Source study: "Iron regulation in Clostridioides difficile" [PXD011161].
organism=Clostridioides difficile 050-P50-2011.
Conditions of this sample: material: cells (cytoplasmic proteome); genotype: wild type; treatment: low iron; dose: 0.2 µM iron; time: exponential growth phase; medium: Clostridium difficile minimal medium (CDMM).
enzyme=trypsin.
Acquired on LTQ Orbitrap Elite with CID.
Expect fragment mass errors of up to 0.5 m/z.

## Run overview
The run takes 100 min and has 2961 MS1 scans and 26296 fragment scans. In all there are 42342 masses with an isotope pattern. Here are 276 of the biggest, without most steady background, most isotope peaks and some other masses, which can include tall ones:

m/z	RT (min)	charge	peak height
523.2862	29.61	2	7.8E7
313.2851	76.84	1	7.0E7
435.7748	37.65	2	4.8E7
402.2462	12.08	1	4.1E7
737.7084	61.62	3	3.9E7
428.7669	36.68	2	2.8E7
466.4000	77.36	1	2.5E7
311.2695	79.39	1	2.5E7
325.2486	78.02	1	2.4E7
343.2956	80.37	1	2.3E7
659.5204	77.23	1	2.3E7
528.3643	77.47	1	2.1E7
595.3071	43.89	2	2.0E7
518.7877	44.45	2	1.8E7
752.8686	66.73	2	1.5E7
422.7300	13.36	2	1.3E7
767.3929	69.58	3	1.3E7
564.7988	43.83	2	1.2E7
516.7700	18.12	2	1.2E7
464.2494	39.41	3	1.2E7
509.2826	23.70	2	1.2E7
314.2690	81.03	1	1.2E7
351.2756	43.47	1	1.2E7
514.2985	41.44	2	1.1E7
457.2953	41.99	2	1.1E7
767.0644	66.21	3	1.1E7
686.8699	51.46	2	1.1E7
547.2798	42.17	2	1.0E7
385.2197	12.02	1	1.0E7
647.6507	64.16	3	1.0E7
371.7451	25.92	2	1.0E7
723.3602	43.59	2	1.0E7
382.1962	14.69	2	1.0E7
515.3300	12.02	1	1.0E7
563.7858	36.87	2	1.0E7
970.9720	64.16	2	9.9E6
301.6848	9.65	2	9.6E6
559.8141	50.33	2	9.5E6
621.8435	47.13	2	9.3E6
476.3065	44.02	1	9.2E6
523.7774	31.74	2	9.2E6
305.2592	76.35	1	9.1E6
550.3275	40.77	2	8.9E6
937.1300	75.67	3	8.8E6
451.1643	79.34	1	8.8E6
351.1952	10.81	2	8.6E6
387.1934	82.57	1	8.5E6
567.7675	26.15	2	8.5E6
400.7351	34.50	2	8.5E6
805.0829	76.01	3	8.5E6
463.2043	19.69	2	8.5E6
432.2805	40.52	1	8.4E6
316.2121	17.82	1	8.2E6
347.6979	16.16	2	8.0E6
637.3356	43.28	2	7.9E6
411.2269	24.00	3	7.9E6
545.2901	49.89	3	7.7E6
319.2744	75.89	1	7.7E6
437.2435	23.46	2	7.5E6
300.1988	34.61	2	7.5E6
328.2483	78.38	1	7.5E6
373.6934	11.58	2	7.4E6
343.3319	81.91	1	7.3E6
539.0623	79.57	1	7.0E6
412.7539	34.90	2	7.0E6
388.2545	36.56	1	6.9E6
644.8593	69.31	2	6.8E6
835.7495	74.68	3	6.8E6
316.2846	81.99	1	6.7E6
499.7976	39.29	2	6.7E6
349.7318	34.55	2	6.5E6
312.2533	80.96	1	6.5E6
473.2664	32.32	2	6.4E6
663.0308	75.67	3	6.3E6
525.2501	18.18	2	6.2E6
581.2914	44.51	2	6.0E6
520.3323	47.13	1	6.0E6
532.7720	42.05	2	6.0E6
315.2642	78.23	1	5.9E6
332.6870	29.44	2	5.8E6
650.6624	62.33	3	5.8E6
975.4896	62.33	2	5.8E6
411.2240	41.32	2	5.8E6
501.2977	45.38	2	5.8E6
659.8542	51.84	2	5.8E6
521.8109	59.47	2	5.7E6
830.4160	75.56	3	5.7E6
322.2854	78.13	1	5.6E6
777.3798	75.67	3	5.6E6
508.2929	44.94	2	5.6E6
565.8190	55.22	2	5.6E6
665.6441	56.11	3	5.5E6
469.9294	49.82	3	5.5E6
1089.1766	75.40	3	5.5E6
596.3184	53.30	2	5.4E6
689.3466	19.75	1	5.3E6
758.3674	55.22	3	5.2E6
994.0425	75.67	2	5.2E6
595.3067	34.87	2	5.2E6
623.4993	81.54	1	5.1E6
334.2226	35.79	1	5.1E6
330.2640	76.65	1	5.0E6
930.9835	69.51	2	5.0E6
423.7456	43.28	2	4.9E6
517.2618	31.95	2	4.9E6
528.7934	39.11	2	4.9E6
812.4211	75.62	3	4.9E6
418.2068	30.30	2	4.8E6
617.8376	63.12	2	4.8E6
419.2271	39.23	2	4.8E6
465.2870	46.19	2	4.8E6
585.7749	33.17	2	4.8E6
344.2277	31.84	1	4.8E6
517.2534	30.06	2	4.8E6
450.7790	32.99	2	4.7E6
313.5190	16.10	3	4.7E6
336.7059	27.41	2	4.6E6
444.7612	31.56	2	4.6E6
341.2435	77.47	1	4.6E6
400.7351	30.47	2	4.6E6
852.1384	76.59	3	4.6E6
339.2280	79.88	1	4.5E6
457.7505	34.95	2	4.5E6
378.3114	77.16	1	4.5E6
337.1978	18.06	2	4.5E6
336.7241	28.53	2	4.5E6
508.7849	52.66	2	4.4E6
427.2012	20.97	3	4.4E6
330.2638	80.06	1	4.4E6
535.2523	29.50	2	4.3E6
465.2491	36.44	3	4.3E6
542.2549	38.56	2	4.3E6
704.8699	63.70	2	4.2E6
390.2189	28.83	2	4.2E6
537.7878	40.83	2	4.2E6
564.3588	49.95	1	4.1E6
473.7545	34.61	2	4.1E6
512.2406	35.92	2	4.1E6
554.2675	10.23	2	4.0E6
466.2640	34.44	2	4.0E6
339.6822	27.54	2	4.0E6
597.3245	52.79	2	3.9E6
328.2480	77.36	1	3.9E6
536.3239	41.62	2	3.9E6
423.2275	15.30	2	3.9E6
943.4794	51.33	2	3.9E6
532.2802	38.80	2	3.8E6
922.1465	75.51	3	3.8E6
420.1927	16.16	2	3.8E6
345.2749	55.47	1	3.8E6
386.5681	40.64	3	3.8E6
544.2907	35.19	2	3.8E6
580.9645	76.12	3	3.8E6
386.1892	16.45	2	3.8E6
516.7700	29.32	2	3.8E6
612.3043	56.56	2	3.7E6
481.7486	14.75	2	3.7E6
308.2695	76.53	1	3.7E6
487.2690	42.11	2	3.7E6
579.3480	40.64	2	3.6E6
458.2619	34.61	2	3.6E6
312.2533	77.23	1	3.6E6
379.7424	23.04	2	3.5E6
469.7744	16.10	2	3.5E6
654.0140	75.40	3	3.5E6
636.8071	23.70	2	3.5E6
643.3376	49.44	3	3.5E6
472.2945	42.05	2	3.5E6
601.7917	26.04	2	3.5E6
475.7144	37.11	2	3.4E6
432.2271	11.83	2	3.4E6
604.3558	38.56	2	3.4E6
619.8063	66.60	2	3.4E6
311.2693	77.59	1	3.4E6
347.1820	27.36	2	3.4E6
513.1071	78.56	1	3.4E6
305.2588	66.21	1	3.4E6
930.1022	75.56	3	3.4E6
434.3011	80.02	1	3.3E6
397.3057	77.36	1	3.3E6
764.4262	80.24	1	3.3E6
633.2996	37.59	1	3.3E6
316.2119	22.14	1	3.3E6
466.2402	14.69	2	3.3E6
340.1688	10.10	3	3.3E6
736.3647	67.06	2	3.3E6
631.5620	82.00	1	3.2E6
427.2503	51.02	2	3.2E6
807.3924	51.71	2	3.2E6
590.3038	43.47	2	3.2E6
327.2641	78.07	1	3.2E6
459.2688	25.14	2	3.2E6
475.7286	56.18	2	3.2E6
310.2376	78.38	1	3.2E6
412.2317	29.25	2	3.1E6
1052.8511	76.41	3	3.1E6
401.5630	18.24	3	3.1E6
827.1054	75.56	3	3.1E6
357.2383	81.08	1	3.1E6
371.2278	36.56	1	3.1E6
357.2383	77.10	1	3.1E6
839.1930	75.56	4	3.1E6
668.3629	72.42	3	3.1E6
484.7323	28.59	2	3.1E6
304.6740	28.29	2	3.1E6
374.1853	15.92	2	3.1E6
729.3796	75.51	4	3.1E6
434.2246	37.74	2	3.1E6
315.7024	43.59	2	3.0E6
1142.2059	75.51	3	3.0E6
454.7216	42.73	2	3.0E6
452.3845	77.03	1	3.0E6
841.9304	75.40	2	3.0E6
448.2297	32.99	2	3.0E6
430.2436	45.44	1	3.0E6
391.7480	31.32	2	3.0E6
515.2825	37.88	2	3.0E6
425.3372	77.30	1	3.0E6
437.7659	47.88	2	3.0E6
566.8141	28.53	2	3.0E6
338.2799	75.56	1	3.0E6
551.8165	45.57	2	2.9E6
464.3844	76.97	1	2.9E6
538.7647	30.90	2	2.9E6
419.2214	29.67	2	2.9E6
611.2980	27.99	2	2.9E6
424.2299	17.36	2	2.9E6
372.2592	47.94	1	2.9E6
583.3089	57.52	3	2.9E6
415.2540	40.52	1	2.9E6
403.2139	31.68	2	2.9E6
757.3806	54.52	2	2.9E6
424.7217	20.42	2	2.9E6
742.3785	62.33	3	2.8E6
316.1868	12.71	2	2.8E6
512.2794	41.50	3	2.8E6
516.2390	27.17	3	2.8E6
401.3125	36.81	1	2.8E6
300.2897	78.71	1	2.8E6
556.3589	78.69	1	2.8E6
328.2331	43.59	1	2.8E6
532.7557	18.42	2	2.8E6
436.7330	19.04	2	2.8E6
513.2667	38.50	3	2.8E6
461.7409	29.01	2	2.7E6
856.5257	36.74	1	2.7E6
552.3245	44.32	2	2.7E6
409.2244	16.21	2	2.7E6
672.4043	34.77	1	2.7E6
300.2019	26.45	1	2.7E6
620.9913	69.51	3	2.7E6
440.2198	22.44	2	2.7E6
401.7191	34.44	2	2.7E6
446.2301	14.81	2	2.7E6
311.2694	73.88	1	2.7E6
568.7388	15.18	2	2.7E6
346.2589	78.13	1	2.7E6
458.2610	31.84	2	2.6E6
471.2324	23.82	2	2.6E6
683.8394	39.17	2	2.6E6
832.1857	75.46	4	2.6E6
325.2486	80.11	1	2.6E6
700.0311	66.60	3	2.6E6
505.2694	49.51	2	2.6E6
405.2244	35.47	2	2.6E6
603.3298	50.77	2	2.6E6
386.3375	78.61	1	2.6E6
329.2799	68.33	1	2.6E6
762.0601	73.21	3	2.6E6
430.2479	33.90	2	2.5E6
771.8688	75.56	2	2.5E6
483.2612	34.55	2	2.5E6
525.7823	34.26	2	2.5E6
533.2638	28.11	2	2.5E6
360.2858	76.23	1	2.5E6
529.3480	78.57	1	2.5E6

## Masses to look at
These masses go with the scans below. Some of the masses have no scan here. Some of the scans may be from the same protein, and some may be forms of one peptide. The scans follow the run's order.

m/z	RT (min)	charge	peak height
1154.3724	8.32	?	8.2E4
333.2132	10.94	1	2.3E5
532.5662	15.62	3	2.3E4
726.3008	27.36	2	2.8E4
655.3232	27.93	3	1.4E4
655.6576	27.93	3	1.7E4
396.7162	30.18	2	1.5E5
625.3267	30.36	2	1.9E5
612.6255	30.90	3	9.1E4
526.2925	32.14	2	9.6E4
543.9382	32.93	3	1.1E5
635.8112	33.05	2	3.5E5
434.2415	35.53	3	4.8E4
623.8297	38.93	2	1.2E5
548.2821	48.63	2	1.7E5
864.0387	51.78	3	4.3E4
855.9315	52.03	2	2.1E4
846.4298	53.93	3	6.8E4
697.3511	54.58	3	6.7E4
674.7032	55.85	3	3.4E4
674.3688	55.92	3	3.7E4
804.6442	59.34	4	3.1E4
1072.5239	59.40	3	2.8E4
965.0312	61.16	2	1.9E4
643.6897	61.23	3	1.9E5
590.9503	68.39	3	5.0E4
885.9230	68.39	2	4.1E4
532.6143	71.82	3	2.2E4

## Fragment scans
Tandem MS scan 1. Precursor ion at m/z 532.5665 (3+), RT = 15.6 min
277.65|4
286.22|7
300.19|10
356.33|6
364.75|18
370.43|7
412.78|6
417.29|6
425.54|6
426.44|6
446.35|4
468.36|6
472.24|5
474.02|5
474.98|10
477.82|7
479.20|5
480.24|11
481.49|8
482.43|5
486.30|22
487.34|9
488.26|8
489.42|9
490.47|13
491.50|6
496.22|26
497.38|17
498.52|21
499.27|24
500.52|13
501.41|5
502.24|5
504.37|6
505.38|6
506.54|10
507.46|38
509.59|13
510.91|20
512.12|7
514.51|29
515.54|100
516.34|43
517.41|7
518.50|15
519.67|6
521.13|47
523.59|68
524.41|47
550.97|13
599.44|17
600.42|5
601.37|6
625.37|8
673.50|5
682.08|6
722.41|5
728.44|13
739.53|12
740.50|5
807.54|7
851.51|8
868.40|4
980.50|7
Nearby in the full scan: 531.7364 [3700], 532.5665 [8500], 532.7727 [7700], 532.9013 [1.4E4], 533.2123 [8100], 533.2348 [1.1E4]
Top hit: KENNIEENEDM[Oxidation]SK
Est. probability: 0.99
Alternatives: n/a
Fragment assignments:
b5^2+: 300.19
b6^2+: 364.75
y6^2+: 370.43
b4-H2O: 468.36
b4 or b8^2+: 486.30
y8-H2O^2+: 490.47
y4: 496.22
y8^2+: 499.27
b9^2+: 550.97
b5: 599.44
b5 isotope: 600.42
y5: 625.37
b11^2+: 682.08
b6: 728.44
y6: 739.53
y6 isotope: 740.50
y7: 868.40

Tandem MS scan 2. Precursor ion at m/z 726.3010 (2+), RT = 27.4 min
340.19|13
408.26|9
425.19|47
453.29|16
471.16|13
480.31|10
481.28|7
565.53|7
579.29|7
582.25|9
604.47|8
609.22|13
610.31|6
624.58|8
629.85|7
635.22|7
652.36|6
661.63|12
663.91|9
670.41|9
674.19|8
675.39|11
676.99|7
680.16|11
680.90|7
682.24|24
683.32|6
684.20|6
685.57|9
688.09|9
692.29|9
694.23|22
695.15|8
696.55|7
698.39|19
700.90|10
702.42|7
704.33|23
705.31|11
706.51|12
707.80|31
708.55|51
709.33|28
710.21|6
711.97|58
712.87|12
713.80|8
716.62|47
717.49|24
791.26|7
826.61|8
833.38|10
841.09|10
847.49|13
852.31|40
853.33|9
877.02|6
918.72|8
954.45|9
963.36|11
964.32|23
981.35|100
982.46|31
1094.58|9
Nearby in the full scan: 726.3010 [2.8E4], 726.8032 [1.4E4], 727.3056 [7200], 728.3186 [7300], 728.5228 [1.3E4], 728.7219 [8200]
Top hit: ENNIEENEDMSK
Est. probability: 0.99
Alternatives: n/a
Fragment assignments:
b3-H2O: 340.19
b4-H2O: 453.29
b4: 471.16
y4: 480.31
b5-H2O: 582.25
y5: 609.22
y5 isotope: 610.31
y7: 852.31
y7 isotope: 853.33
b8-H2O: 954.45
y8-H2O: 963.36
y8-NH3: 964.32
y8: 981.35
y8 isotope: 982.46
y9: 1094.58

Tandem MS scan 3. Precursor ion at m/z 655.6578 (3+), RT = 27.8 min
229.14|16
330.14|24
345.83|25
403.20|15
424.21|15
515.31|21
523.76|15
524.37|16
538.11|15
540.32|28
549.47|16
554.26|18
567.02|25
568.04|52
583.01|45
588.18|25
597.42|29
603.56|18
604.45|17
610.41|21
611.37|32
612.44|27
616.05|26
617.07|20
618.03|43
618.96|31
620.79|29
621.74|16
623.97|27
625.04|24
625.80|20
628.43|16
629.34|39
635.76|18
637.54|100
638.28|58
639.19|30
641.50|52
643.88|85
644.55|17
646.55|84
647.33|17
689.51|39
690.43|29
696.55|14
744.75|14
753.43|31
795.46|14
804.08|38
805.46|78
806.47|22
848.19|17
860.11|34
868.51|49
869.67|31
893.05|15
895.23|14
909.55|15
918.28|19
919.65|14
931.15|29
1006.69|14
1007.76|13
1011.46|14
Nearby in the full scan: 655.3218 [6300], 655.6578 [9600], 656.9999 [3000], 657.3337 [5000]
Top hit: NNETKNEESIDSNLTKK selected as M+1
Est. probability: 0.98
Alternatives: n/a
Fragment assignments:
b2: 229.14
y6^2+: 345.83
b9^2+: 523.76
y10^2+: 568.04
y5: 603.56
b11^2+: 637.54
y12^2+: 689.51
y13^2+: 753.43
y14^2+: 804.08
y7: 805.46
y7 isotope: 806.47
y15^2+: 868.51
b16^2+: 909.55

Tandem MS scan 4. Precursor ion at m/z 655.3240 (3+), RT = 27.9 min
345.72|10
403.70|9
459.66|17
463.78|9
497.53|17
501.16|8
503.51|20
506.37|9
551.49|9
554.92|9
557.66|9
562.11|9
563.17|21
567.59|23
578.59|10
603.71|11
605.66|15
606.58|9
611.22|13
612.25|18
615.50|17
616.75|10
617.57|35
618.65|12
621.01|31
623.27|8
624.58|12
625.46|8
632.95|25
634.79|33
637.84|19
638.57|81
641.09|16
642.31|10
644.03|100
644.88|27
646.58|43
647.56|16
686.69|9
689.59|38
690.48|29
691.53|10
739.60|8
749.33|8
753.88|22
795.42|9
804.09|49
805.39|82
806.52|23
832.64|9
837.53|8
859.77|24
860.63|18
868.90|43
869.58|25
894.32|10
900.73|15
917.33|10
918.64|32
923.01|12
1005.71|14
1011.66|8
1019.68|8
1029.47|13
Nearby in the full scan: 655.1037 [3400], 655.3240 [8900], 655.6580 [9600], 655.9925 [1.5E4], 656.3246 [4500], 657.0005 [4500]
Top hit: NNETKNEESIDSNLTKK
Est. probability: 0.99
Alternatives: n/a
Fragment assignments:
y9^2+: 503.51
y16^3+: 617.57
b11^2+: 637.84
y12^2+: 689.59
y14^2+: 804.09
y7: 805.39
y7 isotope: 806.52
y15^2+: 868.90
y8: 918.64
y9: 1005.71

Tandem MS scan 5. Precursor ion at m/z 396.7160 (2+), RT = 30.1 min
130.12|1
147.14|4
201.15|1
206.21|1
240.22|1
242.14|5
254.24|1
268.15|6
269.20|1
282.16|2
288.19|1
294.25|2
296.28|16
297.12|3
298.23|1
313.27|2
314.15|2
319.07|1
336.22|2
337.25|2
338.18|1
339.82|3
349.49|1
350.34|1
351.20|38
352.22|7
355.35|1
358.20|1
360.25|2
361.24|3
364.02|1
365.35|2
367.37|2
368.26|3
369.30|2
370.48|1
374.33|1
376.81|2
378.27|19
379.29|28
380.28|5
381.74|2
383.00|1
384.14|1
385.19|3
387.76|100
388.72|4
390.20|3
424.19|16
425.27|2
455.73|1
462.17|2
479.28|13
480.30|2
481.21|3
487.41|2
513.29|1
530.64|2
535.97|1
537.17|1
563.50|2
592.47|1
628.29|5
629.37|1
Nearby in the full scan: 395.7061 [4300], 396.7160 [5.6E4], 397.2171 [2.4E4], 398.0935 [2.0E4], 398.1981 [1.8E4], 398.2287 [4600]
Top hit: EAIQGFK
Est. probability: 0.95
Alternatives: n/a
Fragment assignments:
y1: 147.14
y2: 294.25
b3-H2O: 296.28
y3: 351.20
y3 isotope: 352.22
precursor-H2O^2+: 387.76
b4-H2O: 424.19
y4-NH3: 462.17
y4: 479.28
y4 isotope: 480.30
b5-H2O: 481.21
b6-H2O: 628.29

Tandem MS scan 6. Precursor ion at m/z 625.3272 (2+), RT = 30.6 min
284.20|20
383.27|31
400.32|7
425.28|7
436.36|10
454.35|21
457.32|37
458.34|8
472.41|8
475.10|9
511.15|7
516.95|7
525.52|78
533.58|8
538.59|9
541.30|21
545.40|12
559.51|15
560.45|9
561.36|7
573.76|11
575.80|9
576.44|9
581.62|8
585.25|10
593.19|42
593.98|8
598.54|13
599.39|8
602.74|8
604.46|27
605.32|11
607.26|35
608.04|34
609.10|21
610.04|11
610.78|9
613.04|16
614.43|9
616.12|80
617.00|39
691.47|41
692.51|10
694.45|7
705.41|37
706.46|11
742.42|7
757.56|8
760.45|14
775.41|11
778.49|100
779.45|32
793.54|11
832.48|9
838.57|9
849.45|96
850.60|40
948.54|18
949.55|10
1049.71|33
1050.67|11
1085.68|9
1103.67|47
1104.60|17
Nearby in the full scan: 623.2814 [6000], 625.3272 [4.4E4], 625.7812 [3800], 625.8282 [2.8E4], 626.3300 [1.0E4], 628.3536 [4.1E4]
Top hit: SITVASSM[Oxidation]GPGVK
Est. probability: 0.99
Alternatives: n/a
Fragment assignments:
b3-H2O: 284.20
y4: 400.32
y9^2+: 425.28
b5-H2O: 454.35
y5: 457.32
y5 isotope: 458.34
b5: 472.41
y10^2+: 475.10
y11^2+: 525.52
b6-H2O: 541.30
b6: 559.51
y6: 604.46
y6 isotope: 605.32
precursor-H2O^2+: 616.12
y7: 691.47
y7 isotope: 692.51
y8-H2O: 760.45
b8-H2O: 775.41
y8: 778.49
y8 isotope: 779.45
b8: 793.54
b9-H2O or y9-NH3: 832.48
y9: 849.45
y10: 948.54
y10 isotope: 949.55
y11: 1049.71
y11 isotope: 1050.67
b12-H2O: 1085.68
b12: 1103.67
b12 isotope: 1104.60

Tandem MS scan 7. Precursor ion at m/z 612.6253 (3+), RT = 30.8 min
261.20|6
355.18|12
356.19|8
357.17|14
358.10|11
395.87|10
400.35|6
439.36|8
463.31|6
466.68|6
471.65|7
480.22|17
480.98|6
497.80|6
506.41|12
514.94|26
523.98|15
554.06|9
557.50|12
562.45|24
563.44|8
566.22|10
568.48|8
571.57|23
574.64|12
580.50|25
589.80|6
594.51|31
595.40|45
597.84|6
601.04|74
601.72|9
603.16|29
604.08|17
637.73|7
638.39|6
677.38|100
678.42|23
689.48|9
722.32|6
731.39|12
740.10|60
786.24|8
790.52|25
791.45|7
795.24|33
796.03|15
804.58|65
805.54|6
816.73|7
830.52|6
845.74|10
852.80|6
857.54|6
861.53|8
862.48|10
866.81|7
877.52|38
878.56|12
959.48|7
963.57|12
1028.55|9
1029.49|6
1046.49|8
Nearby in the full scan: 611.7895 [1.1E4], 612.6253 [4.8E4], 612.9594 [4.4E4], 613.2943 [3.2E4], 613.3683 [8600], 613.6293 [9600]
Compared with scan 4, the neutral mass is about 128.10 Da lighter. Shifted by that mass, divided by the ion's charge: that scan's y7 to 677.38 (y6 here), y8 to 790.52 (y7 here), y9 to 877.52 (y8 here), y9^2+ to 439.36 (y8^2+ here), y14^2+ to 740.10 (y13^2+ here).
Top hit: NNETKNEESIDSNLTK
Est. probability: 0.99
Alternatives: n/a
Fragment assignments:
y7^2+: 395.87
y8^2+: 439.36
b8^2+: 480.22
b9-H2O^2+: 514.94
b9^2+: 523.98
y5: 562.45
y5 isotope: 563.44
y10^2+: 568.48
b10-H2O^2+: 571.57
b10^2+: 580.50
y6: 677.38
y6 isotope: 678.42
y12^2+: 689.48
y13^2+: 740.10
y7: 790.52
y7 isotope: 791.45
b14^2+: 795.24
y14^2+: 804.58
b7: 830.52
b15^2+: 845.74
y15^2+: 861.53
y8: 877.52
y8 isotope: 878.56
b8: 959.48
b9-H2O: 1028.55
b9: 1046.49

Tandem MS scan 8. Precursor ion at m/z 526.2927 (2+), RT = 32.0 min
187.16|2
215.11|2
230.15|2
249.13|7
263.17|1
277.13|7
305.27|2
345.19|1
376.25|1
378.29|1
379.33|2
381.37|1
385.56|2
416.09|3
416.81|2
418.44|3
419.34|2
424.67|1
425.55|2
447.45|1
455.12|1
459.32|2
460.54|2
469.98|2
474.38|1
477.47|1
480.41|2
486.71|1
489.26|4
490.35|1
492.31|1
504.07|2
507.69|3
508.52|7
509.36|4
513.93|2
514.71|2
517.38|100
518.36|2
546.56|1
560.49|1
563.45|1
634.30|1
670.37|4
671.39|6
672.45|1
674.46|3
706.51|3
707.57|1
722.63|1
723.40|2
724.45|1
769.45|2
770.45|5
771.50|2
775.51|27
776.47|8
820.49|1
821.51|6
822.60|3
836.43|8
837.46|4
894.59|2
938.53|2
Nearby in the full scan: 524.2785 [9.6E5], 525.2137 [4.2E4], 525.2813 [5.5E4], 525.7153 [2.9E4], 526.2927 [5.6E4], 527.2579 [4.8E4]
Top hit: IYTNAALSAK
Est. probability: 0.99
Alternatives: n/a
Fragment assignments:
a2: 249.13
b2: 277.13
y3: 305.27
y4: 418.44
y5: 489.26
y5 isotope: 490.35
precursor-H2O^2+: 517.38
y7: 674.46
y8: 775.51
y8 isotope: 776.47

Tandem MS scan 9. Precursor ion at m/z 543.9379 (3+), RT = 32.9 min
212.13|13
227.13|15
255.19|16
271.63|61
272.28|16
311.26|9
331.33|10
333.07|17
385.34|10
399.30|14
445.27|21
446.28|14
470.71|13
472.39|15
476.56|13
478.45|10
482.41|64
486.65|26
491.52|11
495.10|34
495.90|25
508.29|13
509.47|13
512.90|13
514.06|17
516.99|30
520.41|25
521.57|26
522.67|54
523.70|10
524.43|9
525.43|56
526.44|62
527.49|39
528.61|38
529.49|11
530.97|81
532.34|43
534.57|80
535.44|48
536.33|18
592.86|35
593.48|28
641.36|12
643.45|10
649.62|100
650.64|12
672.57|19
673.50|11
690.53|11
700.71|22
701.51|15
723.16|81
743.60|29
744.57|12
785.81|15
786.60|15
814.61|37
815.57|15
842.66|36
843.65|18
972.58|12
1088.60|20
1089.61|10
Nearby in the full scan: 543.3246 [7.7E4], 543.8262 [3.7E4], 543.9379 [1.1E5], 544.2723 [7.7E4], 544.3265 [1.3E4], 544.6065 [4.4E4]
Top hit: ANM[Oxidation]LDEKGNVPNVGR
Est. probability: 0.99
Alternatives: n/a
Fragment assignments:
y5^2+: 271.63
y3: 331.33
b3: 333.07
y4: 445.27
y9^2+: 470.71
y13^3+: 482.41
b9^2+: 495.10
y11^2+: 592.86
b11^2+: 593.48
y6: 641.36
y12^2+: 649.62
y13^2+: 723.16
b10: 1088.60
b10 isotope: 1089.61

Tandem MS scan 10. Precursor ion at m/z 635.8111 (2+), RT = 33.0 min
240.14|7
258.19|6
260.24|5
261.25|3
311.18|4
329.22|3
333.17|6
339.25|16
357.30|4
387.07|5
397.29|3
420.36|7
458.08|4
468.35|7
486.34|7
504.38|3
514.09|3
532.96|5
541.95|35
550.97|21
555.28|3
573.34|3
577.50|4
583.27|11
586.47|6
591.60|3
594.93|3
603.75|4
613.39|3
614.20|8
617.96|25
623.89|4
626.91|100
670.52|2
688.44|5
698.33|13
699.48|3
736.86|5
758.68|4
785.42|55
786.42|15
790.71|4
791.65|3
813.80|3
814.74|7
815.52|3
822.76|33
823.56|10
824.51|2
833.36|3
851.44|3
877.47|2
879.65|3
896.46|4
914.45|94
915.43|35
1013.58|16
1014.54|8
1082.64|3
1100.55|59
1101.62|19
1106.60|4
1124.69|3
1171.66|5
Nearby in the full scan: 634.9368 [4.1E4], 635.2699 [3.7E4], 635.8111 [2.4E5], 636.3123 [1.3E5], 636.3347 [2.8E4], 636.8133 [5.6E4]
Top hit: VASVESDYSSVK
Est. probability: 0.99
Alternatives: n/a
Fragment assignments:
b3-H2O: 240.14
b3: 258.19
a4: 329.22
y3: 333.17
b4-H2O: 339.25
b4: 357.30
y4: 420.36
b5-H2O: 468.35
b5: 486.34
y10-H2O^2+: 541.95
y10^2+: 550.97
b6-H2O: 555.28
b6: 573.34
y5: 583.27
precursor-H2O^2+: 626.91
b7: 688.44
y6: 698.33
y6 isotope: 699.48
y7: 785.42
y7 isotope: 786.42
b8-H2O: 833.36
b8: 851.44
y8-H2O: 896.46
y8: 914.45
y8 isotope: 915.43
y9: 1013.58
y9 isotope: 1014.54
y10: 1100.55
y10 isotope: 1101.62
b11-H2O: 1106.60
b11: 1124.69
y11: 1171.66

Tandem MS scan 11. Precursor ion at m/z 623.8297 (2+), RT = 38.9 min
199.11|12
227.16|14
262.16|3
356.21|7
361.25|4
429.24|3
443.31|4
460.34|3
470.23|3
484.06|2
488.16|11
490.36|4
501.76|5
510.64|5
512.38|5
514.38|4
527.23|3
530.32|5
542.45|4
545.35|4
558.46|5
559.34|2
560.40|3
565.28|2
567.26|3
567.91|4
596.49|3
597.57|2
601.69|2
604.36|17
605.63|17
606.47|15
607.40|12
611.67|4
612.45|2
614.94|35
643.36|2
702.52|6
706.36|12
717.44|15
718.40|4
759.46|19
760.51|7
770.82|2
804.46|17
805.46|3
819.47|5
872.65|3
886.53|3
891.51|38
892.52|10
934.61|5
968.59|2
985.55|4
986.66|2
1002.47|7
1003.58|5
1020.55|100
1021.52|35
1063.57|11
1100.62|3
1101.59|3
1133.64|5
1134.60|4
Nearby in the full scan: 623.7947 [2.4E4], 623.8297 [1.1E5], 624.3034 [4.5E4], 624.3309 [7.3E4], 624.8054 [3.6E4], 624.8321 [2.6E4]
Top hit: IIESSLNEVDK
Est. probability: 0.99
Alternatives: n/a
Fragment assignments:
a2: 199.11
b2: 227.16
y2: 262.16
b3: 356.21
y3: 361.25
b4: 443.31
y4: 490.36
b5-H2O: 512.38
b5: 530.32
y5: 604.36
precursor-H2O^2+: 614.94
b6: 643.36
y6: 717.44
y6 isotope: 718.40
y7: 804.46
y7 isotope: 805.46
b8: 886.53
y8: 891.51
y8 isotope: 892.52
b9-NH3: 968.59
b9: 985.55
b9 isotope: 986.66
y9-H2O: 1002.47
y9: 1020.55
y9 isotope: 1021.52
b10: 1100.62
b10 isotope: 1101.59
y10: 1133.64
y10 isotope: 1134.60

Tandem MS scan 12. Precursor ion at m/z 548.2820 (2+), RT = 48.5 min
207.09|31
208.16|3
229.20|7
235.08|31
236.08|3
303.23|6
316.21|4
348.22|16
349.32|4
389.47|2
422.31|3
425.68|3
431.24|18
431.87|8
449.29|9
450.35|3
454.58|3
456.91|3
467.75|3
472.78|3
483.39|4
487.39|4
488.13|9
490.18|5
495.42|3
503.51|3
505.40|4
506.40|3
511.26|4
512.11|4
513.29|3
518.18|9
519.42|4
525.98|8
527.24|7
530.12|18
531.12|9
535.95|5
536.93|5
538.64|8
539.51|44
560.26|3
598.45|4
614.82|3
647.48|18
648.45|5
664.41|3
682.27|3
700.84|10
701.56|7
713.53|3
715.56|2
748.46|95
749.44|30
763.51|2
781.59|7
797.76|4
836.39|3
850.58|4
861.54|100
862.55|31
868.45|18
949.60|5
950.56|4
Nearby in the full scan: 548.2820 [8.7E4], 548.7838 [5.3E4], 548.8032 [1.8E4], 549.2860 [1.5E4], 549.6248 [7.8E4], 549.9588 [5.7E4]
Top hit: SFITEEELK
Est. probability: 0.99
Alternatives: n/a
Fragment assignments:
a2: 207.09
b2: 235.08
b3: 348.22
b4-H2O or y7^2+: 431.24
b4: 449.29
b4 isotope: 450.35
y4: 518.18
precursor-H2O^2+: 539.51
b5-H2O: 560.26
y5: 647.48
y5 isotope: 648.45
y6: 748.46
y6 isotope: 749.44
b7: 836.39
y7: 861.54
y7 isotope: 862.55
b8: 949.60

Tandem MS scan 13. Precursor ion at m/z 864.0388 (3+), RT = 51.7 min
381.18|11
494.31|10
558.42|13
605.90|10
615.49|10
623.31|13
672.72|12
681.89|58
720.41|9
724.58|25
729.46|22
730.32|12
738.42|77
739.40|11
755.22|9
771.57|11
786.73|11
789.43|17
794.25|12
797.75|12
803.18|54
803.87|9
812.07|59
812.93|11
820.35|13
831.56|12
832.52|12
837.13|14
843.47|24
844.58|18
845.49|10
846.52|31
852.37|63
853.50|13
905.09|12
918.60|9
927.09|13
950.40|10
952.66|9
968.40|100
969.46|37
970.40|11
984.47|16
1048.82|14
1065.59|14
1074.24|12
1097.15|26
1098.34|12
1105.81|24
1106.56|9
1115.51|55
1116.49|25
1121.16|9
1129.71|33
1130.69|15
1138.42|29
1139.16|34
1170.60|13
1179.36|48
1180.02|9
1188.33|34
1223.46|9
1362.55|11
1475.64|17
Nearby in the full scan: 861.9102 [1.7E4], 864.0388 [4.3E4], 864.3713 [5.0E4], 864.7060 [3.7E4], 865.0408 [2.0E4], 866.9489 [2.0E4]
Top hit: NTVENEDDKDSDLFTEDELM[Oxidation]SK
Est. probability: 0.99
Alternatives: n/a
Fragment assignments:
y3: 381.18
y4: 494.31
b5 or y9^2+: 558.42
y5: 623.31
b12^2+: 681.89
y6-H2O: 720.41
b13-H2O^2+: 729.46
y6 or b13^2+: 738.42
b14^2+: 812.07
b16^2+: 927.09
y8-H2O: 950.40
y16^2+: 952.66
y8: 968.40
y8 isotope: 969.46
b17^2+: 984.47
b18^2+: 1048.82
y18^2+: 1074.24
b19^2+: 1105.81
y9: 1115.51
y9 isotope: 1116.49
y19-H2O^2+: 1129.71
y19^2+: 1138.42
b20^2+: 1179.36
y20^2+: 1188.33
b12: 1362.55
b13: 1475.64

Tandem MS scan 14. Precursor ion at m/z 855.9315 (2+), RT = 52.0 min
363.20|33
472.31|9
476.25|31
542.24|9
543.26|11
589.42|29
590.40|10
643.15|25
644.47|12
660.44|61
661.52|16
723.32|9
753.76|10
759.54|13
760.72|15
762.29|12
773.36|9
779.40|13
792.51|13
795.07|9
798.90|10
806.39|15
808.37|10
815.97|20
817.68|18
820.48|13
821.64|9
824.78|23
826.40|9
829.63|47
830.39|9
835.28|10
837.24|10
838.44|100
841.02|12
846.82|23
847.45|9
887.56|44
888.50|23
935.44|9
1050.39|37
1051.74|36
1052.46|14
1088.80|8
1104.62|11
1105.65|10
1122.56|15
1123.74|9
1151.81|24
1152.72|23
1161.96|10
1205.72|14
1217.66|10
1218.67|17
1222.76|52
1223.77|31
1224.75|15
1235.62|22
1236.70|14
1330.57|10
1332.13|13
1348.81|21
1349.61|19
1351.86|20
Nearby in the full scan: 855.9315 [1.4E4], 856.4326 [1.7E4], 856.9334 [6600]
Top hit: GNTSEATYQVAILSEK
Est. probability: 0.99
Alternatives: n/a
Fragment assignments:
y3: 363.20
b5-NH3: 472.31
y4: 476.25
b6-H2O: 542.24
b6-NH3: 543.26
y5: 589.42
y5 isotope: 590.40
b7-NH3: 644.47
y6: 660.44
y7: 759.54
b8-H2O: 806.39
y8: 887.56
y8 isotope: 888.50
b9-NH3: 935.44
y9: 1050.39
b10: 1051.74
b11-H2O: 1104.62
b11: 1122.56
b11 isotope: 1123.74
y10: 1151.81
y11-NH3: 1205.72
b12-H2O: 1217.66
b12-NH3: 1218.67
y11: 1222.76
y11 isotope: 1223.77
b12: 1235.62
b12 isotope: 1236.70
b13: 1348.81
y12: 1351.86

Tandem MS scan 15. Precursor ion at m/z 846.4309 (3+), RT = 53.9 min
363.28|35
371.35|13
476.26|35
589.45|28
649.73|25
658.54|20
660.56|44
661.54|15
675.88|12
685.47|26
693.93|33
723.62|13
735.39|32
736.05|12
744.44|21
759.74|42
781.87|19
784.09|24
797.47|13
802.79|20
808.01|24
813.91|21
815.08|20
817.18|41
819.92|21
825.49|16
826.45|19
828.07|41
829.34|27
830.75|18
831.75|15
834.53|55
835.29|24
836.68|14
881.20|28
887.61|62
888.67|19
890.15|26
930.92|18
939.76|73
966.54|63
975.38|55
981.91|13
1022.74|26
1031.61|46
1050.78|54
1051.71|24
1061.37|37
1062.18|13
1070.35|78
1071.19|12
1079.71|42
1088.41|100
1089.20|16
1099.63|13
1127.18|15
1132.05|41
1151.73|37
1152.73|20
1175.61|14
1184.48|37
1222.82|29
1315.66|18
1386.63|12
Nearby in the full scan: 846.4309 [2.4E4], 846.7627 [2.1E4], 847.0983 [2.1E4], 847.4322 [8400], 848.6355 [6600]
Relative to scan 14, this peptide measures about 826.42 Da heavier. The peaks in common include that scan's y4, y5, y6, y7, y8, y9, y10 and y11.
Top hit: VADIGENKGNTSEATYQVAILSEK
Est. probability: 0.99
Alternatives: n/a
Fragment assignments:
y3: 363.28
y4: 476.26
y5: 589.45
b13^2+: 658.54
y6: 660.56
y6 isotope: 661.54
b14^2+: 693.93
b15^2+: 744.44
y7: 759.74
b16-H2O^2+: 817.18
b17-H2O^2+: 881.20
y8: 887.61
y8 isotope: 888.67
b17^2+: 890.15
b18^2+: 939.76
b19^2+: 975.38
b20-H2O^2+: 1022.74
b20^2+: 1031.61
y9: 1050.78
y9 isotope: 1051.71
y20^2+: 1070.35
b21^2+: 1088.41
b11: 1099.63
b22^2+: 1132.05
y10: 1151.73
y10 isotope: 1152.73
y22^2+: 1184.48
y11: 1222.82
b13: 1315.66
b14: 1386.63

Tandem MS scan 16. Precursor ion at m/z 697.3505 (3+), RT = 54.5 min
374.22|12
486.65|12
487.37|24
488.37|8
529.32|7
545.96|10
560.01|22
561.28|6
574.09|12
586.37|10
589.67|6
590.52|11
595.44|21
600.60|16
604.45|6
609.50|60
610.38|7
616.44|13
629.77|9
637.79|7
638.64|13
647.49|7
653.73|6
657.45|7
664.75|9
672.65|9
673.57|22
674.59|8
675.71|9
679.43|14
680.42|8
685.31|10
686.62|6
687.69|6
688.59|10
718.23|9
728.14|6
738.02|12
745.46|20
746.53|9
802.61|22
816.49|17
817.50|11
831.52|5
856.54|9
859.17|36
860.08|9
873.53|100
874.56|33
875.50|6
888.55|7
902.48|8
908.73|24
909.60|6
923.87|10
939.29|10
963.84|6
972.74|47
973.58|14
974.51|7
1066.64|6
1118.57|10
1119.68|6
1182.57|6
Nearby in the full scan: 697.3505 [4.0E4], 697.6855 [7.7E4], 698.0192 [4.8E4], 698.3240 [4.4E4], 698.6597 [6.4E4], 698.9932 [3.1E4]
Top hit: AKEAEQAGADFVGAEELVQK
Est. probability: 0.99
Alternatives: n/a
Fragment assignments:
y3: 374.22
y4: 487.37
y4 isotope: 488.37
b5: 529.32
b11^2+: 560.01
b12^2+: 609.50
y5: 616.44
b13^2+: 637.79
b6: 657.45
b15^2+: 738.02
y6: 745.46
y6 isotope: 746.53
b16^2+: 802.61
y7: 816.49
y7 isotope: 817.50
b9 or y8-NH3: 856.54
b17^2+: 859.17
y8: 873.53
y8 isotope: 874.56
b18^2+: 908.73
b19^2+: 972.74
b11: 1118.57

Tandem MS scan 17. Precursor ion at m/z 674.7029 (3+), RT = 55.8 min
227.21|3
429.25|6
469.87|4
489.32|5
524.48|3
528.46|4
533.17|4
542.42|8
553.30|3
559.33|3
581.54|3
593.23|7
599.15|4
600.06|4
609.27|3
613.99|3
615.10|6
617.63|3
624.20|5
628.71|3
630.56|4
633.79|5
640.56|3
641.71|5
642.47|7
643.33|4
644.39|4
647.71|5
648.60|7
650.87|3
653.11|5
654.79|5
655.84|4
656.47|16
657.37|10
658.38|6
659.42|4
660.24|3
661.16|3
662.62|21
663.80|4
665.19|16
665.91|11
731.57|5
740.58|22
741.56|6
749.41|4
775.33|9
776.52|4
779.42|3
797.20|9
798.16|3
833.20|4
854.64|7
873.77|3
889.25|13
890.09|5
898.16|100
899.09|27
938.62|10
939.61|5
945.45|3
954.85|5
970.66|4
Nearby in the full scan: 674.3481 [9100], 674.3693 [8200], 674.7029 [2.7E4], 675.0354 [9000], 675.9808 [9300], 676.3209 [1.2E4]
Top hit: LLSDIGENKIYTNAALSAK selected as M+1
Est. probability: 0.98
Alternatives: n/a
Fragment assignments:
b2: 227.21
b4: 429.25
y9^2+: 469.87
y5: 489.32
y7-H2O: 656.47
y14^2+: 740.58
y8: 775.33
y8 isotope: 776.52
y15^2+: 797.20
y16^2+: 854.64
y17-H2O^2+: 889.25
y17^2+: 898.16
y9: 938.62
y9 isotope: 939.61
b9: 970.66

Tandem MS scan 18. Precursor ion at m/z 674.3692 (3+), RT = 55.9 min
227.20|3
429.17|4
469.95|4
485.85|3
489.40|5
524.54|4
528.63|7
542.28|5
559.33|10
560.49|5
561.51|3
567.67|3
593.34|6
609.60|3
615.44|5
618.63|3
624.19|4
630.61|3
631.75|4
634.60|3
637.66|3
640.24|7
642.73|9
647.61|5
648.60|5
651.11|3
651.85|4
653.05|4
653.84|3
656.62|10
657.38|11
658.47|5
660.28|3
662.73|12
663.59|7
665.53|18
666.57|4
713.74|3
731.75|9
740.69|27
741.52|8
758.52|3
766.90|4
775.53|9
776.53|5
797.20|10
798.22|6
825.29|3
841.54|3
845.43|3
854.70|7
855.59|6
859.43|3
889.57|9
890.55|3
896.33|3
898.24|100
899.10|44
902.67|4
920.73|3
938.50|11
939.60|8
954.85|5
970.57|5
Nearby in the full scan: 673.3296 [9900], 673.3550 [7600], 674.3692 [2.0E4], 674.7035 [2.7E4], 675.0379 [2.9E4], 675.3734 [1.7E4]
Top hit: LLSDIGENKIYTNAALSAK
Est. probability: 0.99
Alternatives: n/a
Fragment assignments:
b2: 227.20
b4: 429.17
y9^2+: 469.95
b9^2+: 485.85
y5: 489.40
y7-NH3: 657.38
y7-NH3 isotope: 658.47
b12-H2O^2+: 665.53
b13^2+ or y14-H2O^2+: 731.75
y14^2+: 740.69
y8: 775.53
y8 isotope: 776.53
y15^2+: 797.20
y17^2+: 898.24
b17^2+: 902.67
y9: 938.50
y9 isotope: 939.60
b9: 970.57

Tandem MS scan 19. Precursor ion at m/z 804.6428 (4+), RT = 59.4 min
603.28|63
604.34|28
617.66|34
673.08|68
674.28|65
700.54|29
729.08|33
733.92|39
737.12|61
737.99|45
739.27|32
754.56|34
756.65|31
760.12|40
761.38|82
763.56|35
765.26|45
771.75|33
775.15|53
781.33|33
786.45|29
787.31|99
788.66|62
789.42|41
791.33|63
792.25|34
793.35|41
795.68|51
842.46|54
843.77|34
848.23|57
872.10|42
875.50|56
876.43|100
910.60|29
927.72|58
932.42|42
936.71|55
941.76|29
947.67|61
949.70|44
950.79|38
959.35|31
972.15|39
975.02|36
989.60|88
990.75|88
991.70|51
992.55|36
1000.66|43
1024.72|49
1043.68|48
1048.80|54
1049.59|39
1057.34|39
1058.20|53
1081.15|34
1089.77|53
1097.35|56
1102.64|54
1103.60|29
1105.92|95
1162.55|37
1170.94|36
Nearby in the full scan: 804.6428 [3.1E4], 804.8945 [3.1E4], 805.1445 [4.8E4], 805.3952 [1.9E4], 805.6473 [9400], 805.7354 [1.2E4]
Top hit: IIDKENYLLNQENNTLDM[Oxidation]YNSANIQTK
Est. probability: 0.90
Alternatives: n/a
Fragment assignments:
y5: 603.28
y5 isotope: 604.34
y7: 761.38
y15^2+: 872.10
y8: 875.50
b7: 876.43
y16^2+: 936.71
b8: 989.60
y17^2+: 1000.66
b18^2+: 1089.77
b9: 1102.64
b9 isotope: 1103.60
b19^2+ or y20^2+: 1170.94

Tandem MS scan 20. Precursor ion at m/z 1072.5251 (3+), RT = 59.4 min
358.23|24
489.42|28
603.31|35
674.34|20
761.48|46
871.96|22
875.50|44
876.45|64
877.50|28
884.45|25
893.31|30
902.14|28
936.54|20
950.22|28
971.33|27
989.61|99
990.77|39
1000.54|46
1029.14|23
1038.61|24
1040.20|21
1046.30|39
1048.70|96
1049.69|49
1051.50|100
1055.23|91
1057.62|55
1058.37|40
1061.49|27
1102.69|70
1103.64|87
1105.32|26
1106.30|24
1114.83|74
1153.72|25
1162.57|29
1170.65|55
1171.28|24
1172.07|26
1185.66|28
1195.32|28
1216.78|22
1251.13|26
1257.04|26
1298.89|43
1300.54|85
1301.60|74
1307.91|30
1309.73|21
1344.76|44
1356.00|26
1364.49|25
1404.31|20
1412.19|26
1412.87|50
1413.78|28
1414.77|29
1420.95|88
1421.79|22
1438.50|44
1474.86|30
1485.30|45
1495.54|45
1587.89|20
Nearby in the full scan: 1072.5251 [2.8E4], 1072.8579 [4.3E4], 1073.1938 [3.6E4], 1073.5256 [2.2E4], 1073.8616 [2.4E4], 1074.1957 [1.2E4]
Same neutral mass as scan 19, at another charge and at about the same time. Recurring here: scan 19's b8, b9, y5, y7, y8, y15^2+, y16^2+ and y17^2+.
Top hit: IIDKENYLLNQENNTLDM[Oxidation]YNSANIQTK
Est. probability: 0.99
Alternatives: n/a
Fragment assignments:
y3-H2O: 358.23
y4: 489.42
y5: 603.31
y6: 674.34
y7: 761.48
y15^2+: 871.96
y8: 875.50
b7: 876.45
b7 isotope: 877.50
b15^2+: 902.14
y16^2+: 936.54
b8: 989.61
b8 isotope: 990.77
y17^2+: 1000.54
y9: 1038.61
y18^2+: 1057.62
b9: 1102.69
y20^2+: 1170.65
b19^2+: 1171.28
y10: 1185.66
b10: 1216.78
y11: 1300.54
y11 isotope: 1301.60
b11: 1344.76
b24^2+: 1420.95
y25^2+: 1495.54
b13: 1587.89

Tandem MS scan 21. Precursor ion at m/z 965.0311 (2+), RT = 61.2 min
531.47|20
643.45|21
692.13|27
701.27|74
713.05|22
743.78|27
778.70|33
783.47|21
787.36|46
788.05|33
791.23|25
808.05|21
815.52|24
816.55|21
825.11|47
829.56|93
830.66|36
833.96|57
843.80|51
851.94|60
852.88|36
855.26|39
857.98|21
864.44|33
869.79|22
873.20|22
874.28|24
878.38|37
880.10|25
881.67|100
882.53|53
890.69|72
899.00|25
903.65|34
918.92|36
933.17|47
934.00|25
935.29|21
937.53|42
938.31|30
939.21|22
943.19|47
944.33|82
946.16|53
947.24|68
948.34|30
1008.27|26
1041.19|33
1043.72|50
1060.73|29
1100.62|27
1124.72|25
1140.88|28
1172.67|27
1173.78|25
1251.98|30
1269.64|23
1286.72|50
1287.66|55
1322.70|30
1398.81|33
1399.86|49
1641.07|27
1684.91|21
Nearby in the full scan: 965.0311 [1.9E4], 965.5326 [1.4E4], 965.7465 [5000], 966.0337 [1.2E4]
Relative to scan 11, this peptide measures about 682.40 Da heavier. Shared peaks include that scan's b6 and b10. Shifted by that mass: that scan's y2 to 944.33 (y9 here), y3 to 1043.72 (y10 here), y4 to 1172.67 (y11 here), y5 to 1286.72 (y12 here), y6 to 1399.86 (y13 here).
Top hit: IIESSLNEVDKGLIEAAK
Est. probability: 0.99
Alternatives: n/a
Fragment assignments:
y5: 531.47
b6: 643.45
y7: 701.27
y15^2+: 787.36
y8: 829.56
y8 isotope: 830.66
y16^2+: 851.94
y9: 944.33
y10: 1043.72
b10: 1100.62
y11: 1172.67
y11 isotope: 1173.78
y12-NH3: 1269.64
y12: 1286.72
b13: 1398.81
y13: 1399.86
b15: 1641.07
y16-H2O: 1684.91

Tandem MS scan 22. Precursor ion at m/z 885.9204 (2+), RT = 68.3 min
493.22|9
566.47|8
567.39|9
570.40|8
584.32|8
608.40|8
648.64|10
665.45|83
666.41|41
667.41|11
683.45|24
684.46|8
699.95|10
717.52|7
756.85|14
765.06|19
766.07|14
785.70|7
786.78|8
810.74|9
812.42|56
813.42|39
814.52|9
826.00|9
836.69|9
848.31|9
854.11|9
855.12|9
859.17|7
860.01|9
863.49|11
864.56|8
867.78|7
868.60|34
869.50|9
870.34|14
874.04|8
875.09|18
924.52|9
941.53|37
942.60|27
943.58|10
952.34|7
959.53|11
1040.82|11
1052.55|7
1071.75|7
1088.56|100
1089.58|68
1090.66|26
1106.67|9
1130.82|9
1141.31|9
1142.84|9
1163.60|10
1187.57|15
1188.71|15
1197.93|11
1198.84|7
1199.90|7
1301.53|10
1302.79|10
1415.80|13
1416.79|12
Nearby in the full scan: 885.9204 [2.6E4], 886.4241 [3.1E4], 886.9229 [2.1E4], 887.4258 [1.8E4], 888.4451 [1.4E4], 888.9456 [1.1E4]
Top hit: EIINNVFEFGDM[Oxidation]QAK
Est. probability: 0.99
Alternatives: n/a
Fragment assignments:
y4: 493.22
b5-NH3: 567.39
b5: 584.32
y5: 608.40
y6 or b6-H2O: 665.45
b6: 683.45
b6 isotope: 684.46
y13^2+: 765.06
y7: 812.42
y8: 941.53
y8 isotope: 942.60
b8: 959.53
y9: 1088.56
y9 isotope: 1089.58
b9: 1106.67
b10: 1163.60
y10: 1187.57
y11: 1301.53
y12: 1415.80
y12 isotope: 1416.79

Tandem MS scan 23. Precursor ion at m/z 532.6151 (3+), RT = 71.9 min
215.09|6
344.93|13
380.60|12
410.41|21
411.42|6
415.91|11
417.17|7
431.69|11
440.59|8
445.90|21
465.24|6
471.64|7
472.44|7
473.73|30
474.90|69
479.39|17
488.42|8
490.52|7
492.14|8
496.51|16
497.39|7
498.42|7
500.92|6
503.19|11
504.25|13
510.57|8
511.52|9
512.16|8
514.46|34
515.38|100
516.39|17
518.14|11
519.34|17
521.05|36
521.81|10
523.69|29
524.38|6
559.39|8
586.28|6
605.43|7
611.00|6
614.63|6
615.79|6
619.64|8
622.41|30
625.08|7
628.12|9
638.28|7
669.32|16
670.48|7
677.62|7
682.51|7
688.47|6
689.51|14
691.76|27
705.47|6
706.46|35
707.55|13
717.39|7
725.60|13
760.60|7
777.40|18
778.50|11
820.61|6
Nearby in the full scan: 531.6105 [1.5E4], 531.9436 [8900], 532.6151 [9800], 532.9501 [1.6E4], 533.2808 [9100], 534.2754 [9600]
Top hit: LTENFTALM[Oxidation]DAIIK
Est. probability: 0.90
Alternatives: n/a
Fragment assignments:
b2: 215.09
y7^2+: 410.41
y8^2+ or b8^2+: 445.90
y9^2+: 496.51
b9^2+: 519.34
y5: 559.39
b5: 605.43
y6-NH3 or b6-NH3: 689.51
y12^2+: 691.76
y6: 706.46
y6 isotope: 707.55
b13^2+: 725.60
b7: 777.40
b7 isotope: 778.50

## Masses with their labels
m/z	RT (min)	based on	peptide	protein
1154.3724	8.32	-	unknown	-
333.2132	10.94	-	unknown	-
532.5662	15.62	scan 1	KENNIEENEDM[Oxidation]SK	Tetratricopeptide repeat protein (A0A9P3YNG9)
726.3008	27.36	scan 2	ENNIEENEDMSK	Tetratricopeptide repeat protein (A0A9P3YNG9)
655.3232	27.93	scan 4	NNETKNEESIDSNLTKK	Tetratricopeptide repeat protein (A0A9P3YNG9)
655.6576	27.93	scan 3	NNETKNEESIDSNLTKK selected as M+1	Tetratricopeptide repeat protein (A0A9P3YNG9)
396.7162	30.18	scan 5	EAIQGFK	Tetratricopeptide repeat protein (A0A9P3YNG9)
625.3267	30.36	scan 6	SITVASSM[Oxidation]GPGVK	rplA
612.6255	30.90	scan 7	NNETKNEESIDSNLTK	Tetratricopeptide repeat protein (A0A9P3YNG9)
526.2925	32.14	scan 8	IYTNAALSAK	Putative pilin protein (A0A069ANN2)
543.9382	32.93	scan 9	ANM[Oxidation]LDEKGNVPNVGR	pbuG
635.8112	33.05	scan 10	VASVESDYSSVK	Putative pilin protein (A0A069ANN2)
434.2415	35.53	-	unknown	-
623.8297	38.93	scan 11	IIESSLNEVDK	metI
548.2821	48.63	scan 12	SFITEEELK	Membrane protein (A0AAX3GWJ7)
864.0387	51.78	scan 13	NTVENEDDKDSDLFTEDELM[Oxidation]SK	Tetratricopeptide repeat protein (A0A9P3YNG9)
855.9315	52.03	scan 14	GNTSEATYQVAILSEK	Tetratricopeptide repeat protein (A0A9P3YNG9)
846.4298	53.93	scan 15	VADIGENKGNTSEATYQVAILSEK	Tetratricopeptide repeat protein (A0A9P3YNG9)
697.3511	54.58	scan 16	AKEAEQAGADFVGAEELVQK	rplA
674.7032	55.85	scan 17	LLSDIGENKIYTNAALSAK selected as M+1	Putative pilin protein (A0A069ANN2)
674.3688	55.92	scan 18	LLSDIGENKIYTNAALSAK	Putative pilin protein (A0A069ANN2)
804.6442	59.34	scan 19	IIDKENYLLNQENNTLDM[Oxidation]YNSANIQTK	Tetratricopeptide repeat protein (A0A9P3YNG9)
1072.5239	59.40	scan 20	IIDKENYLLNQENNTLDM[Oxidation]YNSANIQTK	Tetratricopeptide repeat protein (A0A9P3YNG9)
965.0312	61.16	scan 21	IIESSLNEVDKGLIEAAK	metI
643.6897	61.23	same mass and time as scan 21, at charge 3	IIESSLNEVDKGLIEAAK	metI
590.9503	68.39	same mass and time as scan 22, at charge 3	EIINNVFEFGDM[Oxidation]QAK	Membrane protein (A0AAX3GWJ7)
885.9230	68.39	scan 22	EIINNVFEFGDM[Oxidation]QAK	Membrane protein (A0AAX3GWJ7)
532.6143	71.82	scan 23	LTENFTALM[Oxidation]DAIIK	rplA

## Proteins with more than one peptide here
- Scans 1, 2, 3, 4, 5, 7, 13, 14, 15, 19 and 20: 9 peptides of Tetratricopeptide repeat protein (KRQ00_001485, A0A9P3YNG9). These scans cover residues 124-130, 168-194, 280-308, 330-351 and 371-394 of its 467 residues.
- Scans 6, 16 and 23: 3 peptides of Large ribosomal subunit protein uL1 (rplA, Q18CE9). These scans cover residues 84-103, 186-199 and 212-224 of its 232 residues.
- Scans 8, 10, 17 and 18: 3 peptides of Putative pilin protein (BN1095_610041, A0A069ANN2). These scans cover residues 42-53 and 126-144 of its 171 residues.
- Scans 11 and 21: 2 peptides of ABC transporter methionine-specific permease (metI, A0AAX3GWW4). These scans cover residues 110-127 of its 218 residues.
- Scans 12 and 22: 2 peptides of Membrane protein (SAMEA1710456_00636, A0AAX3GWJ7). These scans cover residues 167-175 and 193-207 of its 417 residues.